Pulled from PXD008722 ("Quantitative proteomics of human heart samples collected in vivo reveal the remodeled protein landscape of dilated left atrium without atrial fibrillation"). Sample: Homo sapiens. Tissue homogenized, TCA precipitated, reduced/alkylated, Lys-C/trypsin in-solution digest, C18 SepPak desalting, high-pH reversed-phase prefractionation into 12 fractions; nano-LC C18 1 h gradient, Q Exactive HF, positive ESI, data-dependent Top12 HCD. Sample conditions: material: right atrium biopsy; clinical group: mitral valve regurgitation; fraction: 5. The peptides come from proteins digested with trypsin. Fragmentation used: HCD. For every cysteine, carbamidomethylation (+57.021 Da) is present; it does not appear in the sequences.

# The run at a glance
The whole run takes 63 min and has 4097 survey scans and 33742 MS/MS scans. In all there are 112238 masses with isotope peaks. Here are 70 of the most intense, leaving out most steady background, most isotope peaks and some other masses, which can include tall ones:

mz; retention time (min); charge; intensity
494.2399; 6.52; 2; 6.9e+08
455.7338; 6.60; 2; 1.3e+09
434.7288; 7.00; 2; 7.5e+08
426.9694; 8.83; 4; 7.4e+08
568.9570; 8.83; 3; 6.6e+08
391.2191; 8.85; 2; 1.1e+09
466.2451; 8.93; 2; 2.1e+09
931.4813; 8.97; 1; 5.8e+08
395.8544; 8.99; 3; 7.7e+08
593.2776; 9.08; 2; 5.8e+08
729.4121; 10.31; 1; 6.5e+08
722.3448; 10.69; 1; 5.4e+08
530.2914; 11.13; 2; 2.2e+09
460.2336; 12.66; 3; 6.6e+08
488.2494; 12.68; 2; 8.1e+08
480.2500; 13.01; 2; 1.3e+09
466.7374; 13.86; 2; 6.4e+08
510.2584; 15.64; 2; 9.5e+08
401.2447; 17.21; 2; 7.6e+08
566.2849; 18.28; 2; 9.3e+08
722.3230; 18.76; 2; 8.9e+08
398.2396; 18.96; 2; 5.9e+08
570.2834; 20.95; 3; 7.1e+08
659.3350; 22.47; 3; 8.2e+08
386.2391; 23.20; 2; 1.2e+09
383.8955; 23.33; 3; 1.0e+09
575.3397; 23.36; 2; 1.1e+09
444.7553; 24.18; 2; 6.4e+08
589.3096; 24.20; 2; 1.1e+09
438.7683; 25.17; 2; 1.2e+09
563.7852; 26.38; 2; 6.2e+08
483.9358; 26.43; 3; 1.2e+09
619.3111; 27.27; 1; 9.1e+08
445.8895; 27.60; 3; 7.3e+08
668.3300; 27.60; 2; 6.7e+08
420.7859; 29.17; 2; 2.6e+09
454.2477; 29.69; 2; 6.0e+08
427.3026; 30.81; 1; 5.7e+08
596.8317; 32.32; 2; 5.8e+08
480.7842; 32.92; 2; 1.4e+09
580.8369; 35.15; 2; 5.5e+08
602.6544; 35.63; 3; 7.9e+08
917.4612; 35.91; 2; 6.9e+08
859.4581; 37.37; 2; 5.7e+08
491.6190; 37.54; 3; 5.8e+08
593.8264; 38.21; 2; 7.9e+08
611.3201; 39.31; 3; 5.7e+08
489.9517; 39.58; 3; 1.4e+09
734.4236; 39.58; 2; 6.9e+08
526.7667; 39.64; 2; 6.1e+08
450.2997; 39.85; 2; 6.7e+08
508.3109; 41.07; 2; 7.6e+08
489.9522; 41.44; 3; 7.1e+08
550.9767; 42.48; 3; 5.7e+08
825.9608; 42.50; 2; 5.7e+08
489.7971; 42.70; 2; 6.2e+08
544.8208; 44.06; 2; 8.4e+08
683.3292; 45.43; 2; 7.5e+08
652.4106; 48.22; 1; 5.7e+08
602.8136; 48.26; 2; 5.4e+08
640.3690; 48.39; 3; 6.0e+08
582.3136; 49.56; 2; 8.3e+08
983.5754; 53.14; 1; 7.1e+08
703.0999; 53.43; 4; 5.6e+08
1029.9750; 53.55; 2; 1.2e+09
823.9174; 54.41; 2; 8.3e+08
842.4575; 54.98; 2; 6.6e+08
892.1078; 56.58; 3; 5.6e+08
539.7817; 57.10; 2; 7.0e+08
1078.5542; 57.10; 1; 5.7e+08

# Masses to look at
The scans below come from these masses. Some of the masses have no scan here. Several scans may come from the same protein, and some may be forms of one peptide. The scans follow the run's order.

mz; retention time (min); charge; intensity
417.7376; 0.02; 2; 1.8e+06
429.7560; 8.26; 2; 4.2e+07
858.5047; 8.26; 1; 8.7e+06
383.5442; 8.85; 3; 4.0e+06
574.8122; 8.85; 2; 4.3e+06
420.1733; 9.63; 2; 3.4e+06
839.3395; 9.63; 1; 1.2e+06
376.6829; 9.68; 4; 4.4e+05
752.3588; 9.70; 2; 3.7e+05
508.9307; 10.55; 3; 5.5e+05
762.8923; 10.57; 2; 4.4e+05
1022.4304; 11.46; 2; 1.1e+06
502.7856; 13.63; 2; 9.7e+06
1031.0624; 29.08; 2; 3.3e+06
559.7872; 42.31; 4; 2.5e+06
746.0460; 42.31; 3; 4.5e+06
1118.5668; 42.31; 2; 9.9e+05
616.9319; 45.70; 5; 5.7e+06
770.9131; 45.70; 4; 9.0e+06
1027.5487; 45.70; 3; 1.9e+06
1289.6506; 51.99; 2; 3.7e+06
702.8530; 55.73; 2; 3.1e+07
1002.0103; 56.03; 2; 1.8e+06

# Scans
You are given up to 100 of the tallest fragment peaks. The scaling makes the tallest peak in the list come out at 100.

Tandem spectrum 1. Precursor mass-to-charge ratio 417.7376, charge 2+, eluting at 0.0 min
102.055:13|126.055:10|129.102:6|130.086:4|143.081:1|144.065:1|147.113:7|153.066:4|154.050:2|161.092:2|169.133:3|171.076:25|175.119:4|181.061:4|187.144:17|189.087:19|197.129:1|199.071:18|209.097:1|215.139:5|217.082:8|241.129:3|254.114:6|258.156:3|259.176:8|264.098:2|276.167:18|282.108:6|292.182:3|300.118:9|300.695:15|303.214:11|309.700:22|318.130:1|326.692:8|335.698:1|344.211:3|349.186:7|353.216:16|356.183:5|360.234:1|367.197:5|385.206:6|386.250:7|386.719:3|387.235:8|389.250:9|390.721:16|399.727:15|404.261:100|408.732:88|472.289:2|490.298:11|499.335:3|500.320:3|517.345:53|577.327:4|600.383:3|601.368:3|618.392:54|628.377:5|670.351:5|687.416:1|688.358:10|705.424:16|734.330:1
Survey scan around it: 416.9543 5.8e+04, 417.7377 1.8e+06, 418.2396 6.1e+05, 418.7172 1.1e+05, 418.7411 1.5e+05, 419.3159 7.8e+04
Peptide call: ESTITRK
Estimated confidence: 99%
Peaks accounted for:
102.055  a1
129.102  y1-H2O
130.086  y1-NH3
147.113  y1
187.144  int(TI-CO)
189.087  a2
197.129  int(TI-H2O)
199.071  b2-H2O
215.139  int(TI)
217.082  b2
258.156  int(TR)
259.176  y4^2+
300.118  b3-H2O
300.695  y5-H2O^2+
303.214  y2
309.700  y5^2+
318.130  b3
344.211  y6-H2O^2+
353.216  y6^2+
386.250  y3-H2O
387.235  y3-NH3
404.261  y3
408.732  parent-H2O^2+
472.289  int(TITR)
499.335  y4-H2O
500.320  y4-NH3
517.345  y4
600.383  y5-H2O
601.368  y5-NH3
618.392  y5
670.351  b6-H2O
687.416  y6-H2O
688.358  b6
705.424  y6

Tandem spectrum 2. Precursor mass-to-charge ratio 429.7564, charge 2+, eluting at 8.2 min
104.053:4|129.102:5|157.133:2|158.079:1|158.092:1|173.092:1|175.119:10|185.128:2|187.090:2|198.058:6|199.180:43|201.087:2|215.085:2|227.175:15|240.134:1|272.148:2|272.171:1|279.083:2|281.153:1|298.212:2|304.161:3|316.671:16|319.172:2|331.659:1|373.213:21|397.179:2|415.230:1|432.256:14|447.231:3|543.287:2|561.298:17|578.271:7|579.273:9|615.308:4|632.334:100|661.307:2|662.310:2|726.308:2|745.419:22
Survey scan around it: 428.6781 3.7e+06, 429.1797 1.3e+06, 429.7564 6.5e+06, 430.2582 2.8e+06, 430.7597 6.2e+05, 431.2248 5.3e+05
Peptide call: LLAEKER
Estimated confidence: 99%
Peaks accounted for:
157.133  int(LA-CO)
158.092  y1-NH3
173.092  int(AE-CO)
175.119  y1
185.128  int(LA)
199.180  a2
201.087  int(AE)
227.175  b2
272.148  y4-H2O^2+
281.153  y4^2+
298.212  b3
304.161  y2
316.671  y5^2+
373.213  y6^2+
415.230  y3-NH3
432.256  y3
543.287  y4-H2O
561.298  y4
615.308  y5-NH3
632.334  y5
745.419  y6

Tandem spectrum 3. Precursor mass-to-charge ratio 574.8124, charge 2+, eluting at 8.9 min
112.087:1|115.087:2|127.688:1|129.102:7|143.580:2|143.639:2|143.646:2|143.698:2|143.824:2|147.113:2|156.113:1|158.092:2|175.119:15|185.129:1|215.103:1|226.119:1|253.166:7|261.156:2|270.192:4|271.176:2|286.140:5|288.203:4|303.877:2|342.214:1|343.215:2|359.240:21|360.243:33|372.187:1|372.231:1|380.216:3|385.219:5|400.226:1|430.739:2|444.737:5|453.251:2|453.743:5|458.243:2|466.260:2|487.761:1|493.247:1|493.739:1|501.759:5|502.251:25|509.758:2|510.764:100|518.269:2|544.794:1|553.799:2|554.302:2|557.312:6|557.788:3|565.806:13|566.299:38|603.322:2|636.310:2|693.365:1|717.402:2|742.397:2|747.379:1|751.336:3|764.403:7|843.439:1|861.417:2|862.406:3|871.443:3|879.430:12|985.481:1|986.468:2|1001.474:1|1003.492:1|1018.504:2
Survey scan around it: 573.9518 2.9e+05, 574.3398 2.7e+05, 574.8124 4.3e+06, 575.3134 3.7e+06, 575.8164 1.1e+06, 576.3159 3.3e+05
Peptide call: IRDAFRENK
Estimated confidence: 99%
Peaks accounted for:
112.087  imm(R-NH3)
129.102  y1-H2O
147.113  y1
253.166  b2-NH3
261.156  y2
270.192  b2
372.187  y3-H2O
380.216  b6^2+
385.219  b3
444.737  b7^2+
493.247  b8-NH3^2+
501.759  b8^2+
509.758  y8-NH3^2+
518.269  y8^2+
565.806  parent-H2O^2+
566.299  parent-NH3^2+
603.322  b5
693.365  y5
742.397  b6-NH3
747.379  y6-NH3
764.403  y6
861.417  y7-H2O
862.406  y7-NH3
871.443  b7-NH3
879.430  y7
985.481  b8-NH3
1018.504  y8-NH3

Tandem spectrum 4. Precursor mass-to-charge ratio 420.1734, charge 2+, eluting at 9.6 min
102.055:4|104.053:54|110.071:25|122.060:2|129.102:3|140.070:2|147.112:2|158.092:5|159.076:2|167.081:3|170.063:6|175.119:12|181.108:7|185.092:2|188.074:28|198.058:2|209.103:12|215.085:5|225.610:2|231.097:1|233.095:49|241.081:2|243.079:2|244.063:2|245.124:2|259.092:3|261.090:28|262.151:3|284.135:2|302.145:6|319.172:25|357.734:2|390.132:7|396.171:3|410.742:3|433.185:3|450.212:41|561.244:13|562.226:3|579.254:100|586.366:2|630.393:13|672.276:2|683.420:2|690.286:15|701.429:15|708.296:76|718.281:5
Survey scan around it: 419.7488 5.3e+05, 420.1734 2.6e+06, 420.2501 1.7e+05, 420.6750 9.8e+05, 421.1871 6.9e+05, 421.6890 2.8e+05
Peptide call: MEEMGSR
Estimated confidence: 99%
Peaks accounted for:
102.055  imm(E)
104.053  imm(M)
158.092  y1-NH3
175.119  y1
225.610  y4^2+
231.097  int(EE-CO)
233.095  a2
241.081  int(EE-H2O)
243.079  b2-H2O
245.124  y2-NH3
259.092  int(EE)
261.090  b2
262.151  y2
302.145  y3-NH3
319.172  y3
390.132  b3
433.185  y4-NH3
450.212  y4
561.244  y5-H2O
562.226  y5-NH3
579.254  y5
690.286  y6-H2O
708.296  y6

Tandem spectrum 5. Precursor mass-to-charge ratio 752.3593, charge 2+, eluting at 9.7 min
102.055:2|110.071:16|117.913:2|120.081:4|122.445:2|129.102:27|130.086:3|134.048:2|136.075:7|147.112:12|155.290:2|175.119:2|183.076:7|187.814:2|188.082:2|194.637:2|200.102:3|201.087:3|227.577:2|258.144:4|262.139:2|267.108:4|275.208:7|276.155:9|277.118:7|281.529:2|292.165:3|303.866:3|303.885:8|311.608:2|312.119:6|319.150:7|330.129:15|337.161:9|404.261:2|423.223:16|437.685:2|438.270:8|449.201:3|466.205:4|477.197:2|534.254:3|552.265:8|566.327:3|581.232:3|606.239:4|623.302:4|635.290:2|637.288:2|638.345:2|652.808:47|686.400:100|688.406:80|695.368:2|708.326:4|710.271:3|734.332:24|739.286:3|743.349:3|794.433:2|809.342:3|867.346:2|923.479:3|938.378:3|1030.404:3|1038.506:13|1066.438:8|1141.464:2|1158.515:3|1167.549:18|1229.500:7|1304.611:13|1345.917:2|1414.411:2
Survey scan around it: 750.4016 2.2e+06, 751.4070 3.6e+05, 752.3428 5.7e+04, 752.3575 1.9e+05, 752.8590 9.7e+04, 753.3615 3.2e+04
Peptide call: AQHEDQ[Deamidated]VEQYKK
Estimated confidence: 99%
Peaks accounted for:
102.055  imm(E)
110.071  imm(H)
129.102  y1-H2O
130.086  y1-NH3
136.075  imm(Y)
147.112  y1
183.076  b2-NH3
200.102  b2
275.208  y2
319.150  b3-H2O
337.161  b3
438.270  y3
466.205  b4
566.327  y4
581.232  b5
652.808  y10^2+
695.368  y5
708.326  y11-NH3^2+
710.271  b6
743.349  parent-H2O^2+
794.433  y6
809.342  b7
923.479  y7
938.378  b8
1038.506  y8
1066.438  b9
1167.549  y9
1229.500  b10
1304.611  y10

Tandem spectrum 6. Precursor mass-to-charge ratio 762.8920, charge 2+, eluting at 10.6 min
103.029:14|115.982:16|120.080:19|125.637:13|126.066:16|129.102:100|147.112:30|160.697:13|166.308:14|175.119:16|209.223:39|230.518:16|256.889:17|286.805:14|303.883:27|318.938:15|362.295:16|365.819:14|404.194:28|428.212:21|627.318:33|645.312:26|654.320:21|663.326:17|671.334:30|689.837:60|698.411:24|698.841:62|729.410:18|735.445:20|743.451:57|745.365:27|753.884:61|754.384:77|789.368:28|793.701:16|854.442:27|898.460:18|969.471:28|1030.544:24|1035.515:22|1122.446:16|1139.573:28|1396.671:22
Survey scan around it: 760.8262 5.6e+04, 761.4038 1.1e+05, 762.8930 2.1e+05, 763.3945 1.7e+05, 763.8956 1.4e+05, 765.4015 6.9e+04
Peptide call: KAGEGLDQVHNSAAK
Estimated confidence: 99%
Peaks accounted for:
129.102  y1-H2O
147.112  y1
627.318  y6
645.312  b13-H2O^2+
654.320  b13^2+
663.326  y13^2+
671.334  b7
689.837  b14^2+
698.841  y14^2+
753.884  parent-H2O^2+
754.384  parent-NH3^2+
854.442  y8
898.460  b9
969.471  y9
1035.515  b10
1139.573  y11
1396.671  y14

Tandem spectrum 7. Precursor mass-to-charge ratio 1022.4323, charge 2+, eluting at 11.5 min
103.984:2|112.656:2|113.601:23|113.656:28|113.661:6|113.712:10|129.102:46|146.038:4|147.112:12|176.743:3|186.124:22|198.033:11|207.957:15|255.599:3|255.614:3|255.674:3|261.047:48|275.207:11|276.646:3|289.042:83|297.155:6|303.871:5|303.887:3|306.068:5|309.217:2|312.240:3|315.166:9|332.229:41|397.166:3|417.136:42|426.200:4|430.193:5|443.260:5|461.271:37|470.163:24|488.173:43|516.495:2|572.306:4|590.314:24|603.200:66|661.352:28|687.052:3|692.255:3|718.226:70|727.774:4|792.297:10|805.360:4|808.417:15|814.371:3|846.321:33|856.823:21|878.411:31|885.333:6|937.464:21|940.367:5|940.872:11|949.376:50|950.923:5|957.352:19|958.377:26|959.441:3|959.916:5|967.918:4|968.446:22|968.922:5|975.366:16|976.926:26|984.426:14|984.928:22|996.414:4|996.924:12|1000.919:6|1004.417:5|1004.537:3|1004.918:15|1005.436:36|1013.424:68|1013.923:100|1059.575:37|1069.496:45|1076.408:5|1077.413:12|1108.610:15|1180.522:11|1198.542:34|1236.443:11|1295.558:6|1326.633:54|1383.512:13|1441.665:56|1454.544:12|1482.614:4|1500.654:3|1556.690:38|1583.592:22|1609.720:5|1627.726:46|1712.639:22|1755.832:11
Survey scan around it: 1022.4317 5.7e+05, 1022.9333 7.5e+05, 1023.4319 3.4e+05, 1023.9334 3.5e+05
Peptide call: QN[Deamidated]GSNDSDRYSDNEEGKK
Estimated confidence: 20%
Could also be: QNGSNDSDRYSDN[Deamidated]EEGKK [15%]
Peaks accounted for, taking the likeliest candidate:
129.102  y1-H2O
147.112  y1
275.207  y2
297.155  int(EGK-H2O)
315.166  int(EGK)
332.229  y3
443.260  y4-H2O
461.271  y4
572.306  y5-H2O
590.314  y5
727.774  b13^2+
792.297  b14^2+
856.823  b15^2+
885.333  b16^2+
940.367  b17-H2O^2+
940.872  b17-NH3^2+
949.376  b17^2+
957.352  b9-H2O
975.366  b9
1013.424  parent-H2O^2+
1013.923  parent-NH3^2+
1069.496  y9
1454.544  b13
1583.592  b14
1712.639  b15

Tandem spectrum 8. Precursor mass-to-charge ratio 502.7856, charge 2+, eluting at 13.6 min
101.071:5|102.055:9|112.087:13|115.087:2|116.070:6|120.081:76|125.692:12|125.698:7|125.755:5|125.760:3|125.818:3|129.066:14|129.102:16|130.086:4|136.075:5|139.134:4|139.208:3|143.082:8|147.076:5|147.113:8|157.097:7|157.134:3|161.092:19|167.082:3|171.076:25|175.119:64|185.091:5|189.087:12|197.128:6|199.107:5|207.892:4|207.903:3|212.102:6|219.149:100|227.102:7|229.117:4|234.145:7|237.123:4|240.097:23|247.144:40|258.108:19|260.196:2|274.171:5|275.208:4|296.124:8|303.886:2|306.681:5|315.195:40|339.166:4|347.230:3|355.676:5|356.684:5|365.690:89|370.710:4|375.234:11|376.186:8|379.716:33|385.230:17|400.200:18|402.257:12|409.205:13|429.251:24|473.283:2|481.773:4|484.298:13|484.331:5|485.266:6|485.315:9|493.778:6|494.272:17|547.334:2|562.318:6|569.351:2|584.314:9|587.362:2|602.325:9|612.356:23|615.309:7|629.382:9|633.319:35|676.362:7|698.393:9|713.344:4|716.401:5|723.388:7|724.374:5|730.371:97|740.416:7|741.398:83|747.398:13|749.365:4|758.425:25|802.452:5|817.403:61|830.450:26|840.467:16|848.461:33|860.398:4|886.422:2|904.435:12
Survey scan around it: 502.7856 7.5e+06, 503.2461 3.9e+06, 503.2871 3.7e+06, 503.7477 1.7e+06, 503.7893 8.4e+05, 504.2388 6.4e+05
Peptide call: FVEQVARR
Estimated confidence: 98%
Peaks accounted for:
101.071  imm(Q)
102.055  imm(E)
112.087  imm(R-NH3)
120.081  imm(F)
175.119  y1
219.149  a2
229.117  int(VE)
240.097  int(EQ-H2O)
247.144  b2
258.108  int(EQ)
306.681  y5-NH3^2+
315.195  y5^2+
370.710  y6-H2O^2+
376.186  b3
379.716  y6^2+
385.230  y3-NH3
402.257  y3
429.251  y7^2+
484.298  y4-NH3
493.778  parent-H2O^2+
494.272  parent-NH3^2+
612.356  y5-NH3
629.382  y5
740.416  y6-H2O
741.398  y6-NH3
758.425  y6
802.452  a7
830.450  b7
840.467  y7-NH3

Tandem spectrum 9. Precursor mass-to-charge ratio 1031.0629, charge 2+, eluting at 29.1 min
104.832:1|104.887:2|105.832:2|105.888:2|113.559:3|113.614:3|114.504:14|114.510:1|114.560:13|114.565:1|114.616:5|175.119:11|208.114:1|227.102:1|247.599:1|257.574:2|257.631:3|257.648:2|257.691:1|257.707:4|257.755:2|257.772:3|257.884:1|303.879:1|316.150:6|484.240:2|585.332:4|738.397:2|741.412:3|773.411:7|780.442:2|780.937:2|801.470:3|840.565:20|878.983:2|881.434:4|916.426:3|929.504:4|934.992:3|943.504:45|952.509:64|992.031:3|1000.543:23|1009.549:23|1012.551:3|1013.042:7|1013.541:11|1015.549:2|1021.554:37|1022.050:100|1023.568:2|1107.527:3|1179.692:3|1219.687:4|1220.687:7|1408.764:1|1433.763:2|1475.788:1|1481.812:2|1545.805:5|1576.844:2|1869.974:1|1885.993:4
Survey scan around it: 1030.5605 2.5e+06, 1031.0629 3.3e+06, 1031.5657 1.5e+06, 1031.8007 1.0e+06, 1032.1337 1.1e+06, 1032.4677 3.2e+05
Peptide call: LWSNSHRPELVRPALER as its M+1 isotope
Estimated confidence: 70%
Peaks accounted for:
175.119  y1
227.102  int(PE)
585.332  y5
738.397  b12^2+
780.442  y13^2+
780.937  y13^2+ isotope
878.983  b15^2+
881.434  b7
934.992  b16-NH3^2+
943.504  b16^2+
1021.554  parent-H2O^2+
1022.050  parent-NH3^2+
1107.527  b9
1179.692  y10
1475.788  b12
1885.993  b16

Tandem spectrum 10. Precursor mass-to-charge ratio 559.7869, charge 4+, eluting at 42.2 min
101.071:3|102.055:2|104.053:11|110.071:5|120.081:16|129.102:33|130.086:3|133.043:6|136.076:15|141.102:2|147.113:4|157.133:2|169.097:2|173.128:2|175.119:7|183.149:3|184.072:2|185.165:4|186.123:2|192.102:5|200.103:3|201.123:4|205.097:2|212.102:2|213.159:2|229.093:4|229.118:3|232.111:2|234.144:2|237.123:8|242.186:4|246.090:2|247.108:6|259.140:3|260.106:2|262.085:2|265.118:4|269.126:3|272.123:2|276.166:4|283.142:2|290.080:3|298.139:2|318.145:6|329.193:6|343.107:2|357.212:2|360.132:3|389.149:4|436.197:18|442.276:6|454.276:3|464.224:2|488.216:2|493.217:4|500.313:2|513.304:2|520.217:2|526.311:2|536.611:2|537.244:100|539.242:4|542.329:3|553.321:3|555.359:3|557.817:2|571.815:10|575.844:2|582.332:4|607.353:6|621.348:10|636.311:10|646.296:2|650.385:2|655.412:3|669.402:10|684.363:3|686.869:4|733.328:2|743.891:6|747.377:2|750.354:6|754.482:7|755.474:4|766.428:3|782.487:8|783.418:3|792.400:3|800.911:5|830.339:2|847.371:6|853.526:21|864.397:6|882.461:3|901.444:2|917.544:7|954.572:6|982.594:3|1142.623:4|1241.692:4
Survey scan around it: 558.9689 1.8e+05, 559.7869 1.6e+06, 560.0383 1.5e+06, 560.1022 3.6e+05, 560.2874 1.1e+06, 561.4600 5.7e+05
Peptide call: LKDGKLVVECVMNNVTCTR
Estimated confidence: 98%
Peaks accounted for:
102.055  imm(E)
104.053  imm(M)
133.043  imm(C(cam))
173.128  int(VT-CO)
175.119  y1
185.165  int(LV-CO)
186.123  int(GK)
201.123  int(VT)
213.159  int(LV)
229.093  int(NN)
229.118  int(VE)
232.111  int(CV-CO)
242.186  b2
246.090  int(MN)
259.140  y2-NH3
260.106  int(CV)
262.085  int(TC)
269.126  y4^2+
276.166  y2
290.080  int(EC)
357.212  b3
360.132  int(MNN)
389.149  int(VEC)
436.197  y3
488.216  int(VVEC)
520.217  y4-NH3
537.244  y4
539.242  y9-NH3^2+
542.329  b5
571.815  b10^2+
621.348  b11^2+
636.311  y5
655.412  b6
686.869  b12^2+
733.328  y6-NH3
743.891  b13^2+
750.354  y6
754.482  b7
792.400  b14-NH3^2+
800.911  b14^2+
847.371  y7-NH3
864.397  y7
982.594  b9
1142.623  b10
1241.692  b11
Probably co-isolated: YTALNLIGPR [z=2] - b2 265.118, y3 329.193, y4 442.276, y5 555.359, y6 669.402, y7 782.487, y8 853.526, y9 954.572

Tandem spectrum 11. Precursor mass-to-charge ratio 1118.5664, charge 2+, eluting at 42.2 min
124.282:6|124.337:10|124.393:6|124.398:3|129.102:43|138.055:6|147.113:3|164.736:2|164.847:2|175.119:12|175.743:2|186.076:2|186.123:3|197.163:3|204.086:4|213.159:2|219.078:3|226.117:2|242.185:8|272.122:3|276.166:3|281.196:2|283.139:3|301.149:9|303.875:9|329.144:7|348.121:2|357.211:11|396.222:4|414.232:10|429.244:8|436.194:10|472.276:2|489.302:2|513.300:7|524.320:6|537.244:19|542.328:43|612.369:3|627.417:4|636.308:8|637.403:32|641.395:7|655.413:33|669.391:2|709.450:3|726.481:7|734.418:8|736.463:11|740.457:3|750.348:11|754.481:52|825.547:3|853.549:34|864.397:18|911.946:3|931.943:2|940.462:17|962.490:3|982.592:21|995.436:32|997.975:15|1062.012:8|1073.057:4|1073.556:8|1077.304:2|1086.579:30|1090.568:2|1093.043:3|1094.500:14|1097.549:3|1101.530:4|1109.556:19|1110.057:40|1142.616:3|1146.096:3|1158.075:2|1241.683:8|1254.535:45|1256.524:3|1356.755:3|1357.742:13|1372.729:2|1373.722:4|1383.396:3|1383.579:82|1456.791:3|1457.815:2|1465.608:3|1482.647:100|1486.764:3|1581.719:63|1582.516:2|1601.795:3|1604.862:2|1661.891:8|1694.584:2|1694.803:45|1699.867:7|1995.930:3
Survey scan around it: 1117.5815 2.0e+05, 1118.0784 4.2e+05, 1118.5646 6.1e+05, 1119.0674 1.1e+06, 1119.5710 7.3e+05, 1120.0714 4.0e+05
The same neutral mass as scan 10, in a different charge state and at about the same time. The peaks in common include scan 10's b11, y1, y2, y3, y4, y5, y6 and y7.
Peptide call: LKDGKLVVECVMNNVTCTR
Estimated confidence: 99%
Peaks accounted for:
175.119  y1
186.123  int(GK)
213.159  int(LV)
242.185  b2
276.166  y2
301.149  int(KDG)
357.211  b3
396.222  b4-H2O
414.232  b4
429.244  int(KDGK)
436.194  y3
524.320  b5-H2O
537.244  y4
542.328  b5
627.417  a6
636.308  y5
637.403  b6-H2O
655.413  b6
726.481  a7
736.463  b7-H2O
750.348  y6
754.481  b7
853.549  b8
864.397  y7
911.946  y15^2+
931.943  y16-NH3^2+
940.462  y16^2+
982.592  b9
995.436  y8
997.975  y17^2+
1062.012  y18^2+
1094.500  y9
1109.556  parent-H2O^2+
1110.057  parent-NH3^2+
1142.616  b10
1241.683  b11
1254.535  y10
1372.729  b12
1383.579  y11
1465.608  y12-NH3
1482.647  y12
1486.764  b13
1581.719  y13
1694.803  y14
1699.867  b15

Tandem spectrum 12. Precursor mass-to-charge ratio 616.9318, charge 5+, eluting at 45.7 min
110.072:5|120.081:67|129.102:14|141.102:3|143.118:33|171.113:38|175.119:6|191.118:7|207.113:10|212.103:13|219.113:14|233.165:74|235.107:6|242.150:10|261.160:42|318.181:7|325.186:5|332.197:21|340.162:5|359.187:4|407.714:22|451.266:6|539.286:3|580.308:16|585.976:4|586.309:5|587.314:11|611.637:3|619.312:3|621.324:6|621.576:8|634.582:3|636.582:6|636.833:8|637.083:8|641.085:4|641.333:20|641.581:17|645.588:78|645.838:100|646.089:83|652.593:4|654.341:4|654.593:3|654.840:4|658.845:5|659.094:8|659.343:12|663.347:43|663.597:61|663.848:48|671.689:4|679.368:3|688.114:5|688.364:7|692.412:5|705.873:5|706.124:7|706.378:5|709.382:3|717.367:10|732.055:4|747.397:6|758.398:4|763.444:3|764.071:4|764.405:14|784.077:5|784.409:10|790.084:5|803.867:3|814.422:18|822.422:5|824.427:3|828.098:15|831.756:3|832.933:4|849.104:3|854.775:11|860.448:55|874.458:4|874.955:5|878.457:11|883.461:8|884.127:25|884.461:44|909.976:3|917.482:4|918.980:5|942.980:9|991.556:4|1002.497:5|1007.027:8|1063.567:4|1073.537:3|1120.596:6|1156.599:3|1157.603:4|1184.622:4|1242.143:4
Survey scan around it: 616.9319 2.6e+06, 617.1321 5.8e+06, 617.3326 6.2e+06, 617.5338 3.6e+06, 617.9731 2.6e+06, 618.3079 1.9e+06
Peptide call: LFAVAPNQNLKEQGLRDIASTPHELYR
Estimated confidence: 99%
Peaks accounted for:
110.072  imm(H)
120.081  imm(F)
175.119  y1
233.165  a2
242.150  int(AVA)
261.160  b2
318.181  int(FAV)
332.197  b3
340.162  int(PNQ)
359.187  y5^2+
407.714  y6^2+
451.266  y3
580.308  y4
585.976  y15^3+
586.309  y15^3+ isotope
671.689  y17^3+
709.382  y18^3+
717.367  y5
747.397  y19^3+
790.084  y20^3+
814.422  y6
824.427  b8-NH3
828.098  y21^3+
860.448  y22^3+
878.457  y15^2+
884.127  y23^3+
884.461  y23^3+ isotope
942.980  y16^2+
1002.497  y8
1007.027  y17^2+
1063.567  y18^2+
1073.537  y9
1120.596  y19^2+
1184.622  y20^2+

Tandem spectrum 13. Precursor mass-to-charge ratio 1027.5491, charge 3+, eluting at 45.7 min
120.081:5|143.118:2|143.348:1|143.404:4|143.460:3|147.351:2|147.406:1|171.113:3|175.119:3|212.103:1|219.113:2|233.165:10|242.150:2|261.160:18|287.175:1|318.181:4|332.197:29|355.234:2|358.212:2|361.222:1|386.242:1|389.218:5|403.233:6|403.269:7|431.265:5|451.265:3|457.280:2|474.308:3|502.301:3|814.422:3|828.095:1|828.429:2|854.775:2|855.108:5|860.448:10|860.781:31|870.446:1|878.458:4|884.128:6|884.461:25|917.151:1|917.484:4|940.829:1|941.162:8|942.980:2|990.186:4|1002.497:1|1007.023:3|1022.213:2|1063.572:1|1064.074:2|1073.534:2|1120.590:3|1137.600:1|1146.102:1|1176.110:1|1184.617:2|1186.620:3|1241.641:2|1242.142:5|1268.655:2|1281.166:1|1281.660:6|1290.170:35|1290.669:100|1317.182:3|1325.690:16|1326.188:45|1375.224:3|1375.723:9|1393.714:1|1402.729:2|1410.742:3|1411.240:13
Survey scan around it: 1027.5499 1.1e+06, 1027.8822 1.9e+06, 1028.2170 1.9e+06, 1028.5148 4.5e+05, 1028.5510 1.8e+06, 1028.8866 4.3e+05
The same neutral mass as scan 12, in a different charge state and at about the same time. Shared peaks include scan 12's y8, y9, y15^2+, y16^2+, y17^2+, y18^2+, y19^2+ and y20^2+.
Peptide call: LFAVAPNQNLKEQGLRDIASTPHELYR
Estimated confidence: 99%
Peaks accounted for:
120.081  imm(F)
175.119  y1
233.165  a2
242.150  int(AVA)
261.160  b2
318.181  int(FAV)
332.197  b3
389.218  int(FAVA)
403.269  a4
431.265  b4
451.265  y3
474.308  a5
502.301  b5
814.422  y6
878.458  y15^2+
917.151  y24^3+
917.484  y24^3+ isotope
940.829  y25^3+
942.980  y16^2+
1002.497  y8
1007.023  y17^2+
1063.572  y18^2+
1064.074  y18^2+ isotope
1073.534  y9
1120.590  y19^2+
1176.110  y20-NH3^2+
1184.617  y20^2+
1186.620  y10
1241.641  y21^2+
1242.142  y21^2+ isotope
1281.166  y22-H2O^2+
1281.660  y22-NH3^2+
1290.170  y22^2+
1290.669  y22^2+ isotope
1317.182  y23-NH3^2+
1325.690  y23^2+
1326.188  y23^2+ isotope
1375.224  y24^2+
1375.723  y24^2+ isotope
1410.742  y25^2+

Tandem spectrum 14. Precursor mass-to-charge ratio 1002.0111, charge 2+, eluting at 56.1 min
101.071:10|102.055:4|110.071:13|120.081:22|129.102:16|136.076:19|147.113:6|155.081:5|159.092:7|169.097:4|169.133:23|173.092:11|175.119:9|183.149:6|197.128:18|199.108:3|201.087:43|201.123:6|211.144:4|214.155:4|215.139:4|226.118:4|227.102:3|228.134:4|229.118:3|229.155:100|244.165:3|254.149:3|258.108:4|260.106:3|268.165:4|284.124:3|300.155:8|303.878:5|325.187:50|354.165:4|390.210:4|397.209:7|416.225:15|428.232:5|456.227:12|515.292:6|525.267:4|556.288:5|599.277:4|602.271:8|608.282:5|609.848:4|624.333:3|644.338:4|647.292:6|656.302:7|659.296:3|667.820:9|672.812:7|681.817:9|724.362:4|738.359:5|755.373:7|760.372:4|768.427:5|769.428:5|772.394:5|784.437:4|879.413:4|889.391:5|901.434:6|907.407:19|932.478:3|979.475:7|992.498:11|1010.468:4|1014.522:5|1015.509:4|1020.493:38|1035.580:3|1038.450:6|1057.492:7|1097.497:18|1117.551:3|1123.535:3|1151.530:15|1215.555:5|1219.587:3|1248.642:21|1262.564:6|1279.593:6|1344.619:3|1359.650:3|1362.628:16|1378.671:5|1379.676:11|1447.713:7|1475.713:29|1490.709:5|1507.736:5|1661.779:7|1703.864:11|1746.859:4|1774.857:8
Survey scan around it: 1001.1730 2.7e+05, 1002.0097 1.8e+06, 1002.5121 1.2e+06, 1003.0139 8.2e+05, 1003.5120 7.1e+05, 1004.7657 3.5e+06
Peptide call: AEVPVQMPYGFHGTFIPI
Estimated confidence: 99%
Peaks accounted for:
101.071  imm(Q)
102.055  imm(E)
110.071  imm(H)
120.081  imm(F)
136.076  imm(Y)
173.092  a2
201.087  b2
211.144  y2-H2O
229.155  y2
300.155  b3
325.187  int(PVQ)
397.209  b4
456.227  int(PVQM)
602.271  int(PYGFH)
624.333  b6
659.296  int(PYGFHG)
755.373  b7
784.437  y7
879.413  b16-NH3^2+
1219.587  b11
1248.642  y11
1379.676  y12
1490.709  y13-NH3
1507.736  y13
1661.779  b15
1703.864  y15
1746.859  a16
1774.857  b16

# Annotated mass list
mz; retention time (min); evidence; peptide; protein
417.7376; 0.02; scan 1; ESTITRK; FABP5 (or a close relative)
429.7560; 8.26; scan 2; LLAEKER; LMNA
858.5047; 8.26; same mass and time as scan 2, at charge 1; LLAEKER; LMNA
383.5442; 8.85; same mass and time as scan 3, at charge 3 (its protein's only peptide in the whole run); IRDAFRENK; LYRM4 (rests on one peptide)
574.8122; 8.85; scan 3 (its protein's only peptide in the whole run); IRDAFRENK; LYRM4 (rests on one peptide)
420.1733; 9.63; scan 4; MEEMGSR; APOE
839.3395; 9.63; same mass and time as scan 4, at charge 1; MEEMGSR; APOE
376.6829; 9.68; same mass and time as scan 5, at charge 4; AQHEDQ[Deamidated]VEQYKK; LMNA
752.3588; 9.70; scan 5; AQHEDQ[Deamidated]VEQYKK; LMNA
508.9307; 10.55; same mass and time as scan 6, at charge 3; KAGEGLDQVHNSAAK; BCO2
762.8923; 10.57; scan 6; KAGEGLDQVHNSAAK; BCO2
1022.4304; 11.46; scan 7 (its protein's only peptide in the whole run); QN[Deamidated]GSNDSDRYSDNEEGKK (only a guess); TMPO, if the peptide is right (rests on one peptide)
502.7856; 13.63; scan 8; FVEQVARR; COL6A2
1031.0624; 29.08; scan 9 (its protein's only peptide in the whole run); LWSNSHRPELVRPALER as its M+1 isotope (uncertain); AKR1C2, if the peptide is right (rests on one peptide)
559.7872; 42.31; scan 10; LKDGKLVVECVMNNVTCTR; FABP5
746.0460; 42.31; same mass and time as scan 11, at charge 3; LKDGKLVVECVMNNVTCTR; FABP5
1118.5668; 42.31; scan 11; LKDGKLVVECVMNNVTCTR; FABP5
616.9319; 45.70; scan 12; LFAVAPNQNLKEQGLRDIASTPHELYR; COL6A2
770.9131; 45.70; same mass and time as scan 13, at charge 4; LFAVAPNQNLKEQGLRDIASTPHELYR; COL6A2
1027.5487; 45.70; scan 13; LFAVAPNQNLKEQGLRDIASTPHELYR; COL6A2
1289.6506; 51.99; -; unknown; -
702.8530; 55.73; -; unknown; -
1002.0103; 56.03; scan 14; AEVPVQMPYGFHGTFIPI; BCO2

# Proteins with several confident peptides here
- Scans 1, 10 and 11: 2 peptides of Fatty acid-binding protein 5 (FABP5, Q01469). These scans cover residues 104-129 of its 135 residues. 1 of the peptides could also come from a close relative.
- Scans 2 and 5: 2 peptides of Prelamin-A/C (LMNA, P02545). These scans cover residues 250-261 and 337-343 of its 664 residues.
- Scans 6 and 14: 2 peptides of Carotenoid-cleaving dioxygenase, mitochondrial (BCO2, Q9BYV7). These scans cover residues 391-405 and 562-579 of its 579 residues.
- Scans 8, 12 and 13: 2 peptides of Collagen alpha-2(VI) chain (COL6A2, P12110). These scans cover residues 187-213 and 855-862 of its 1019 residues.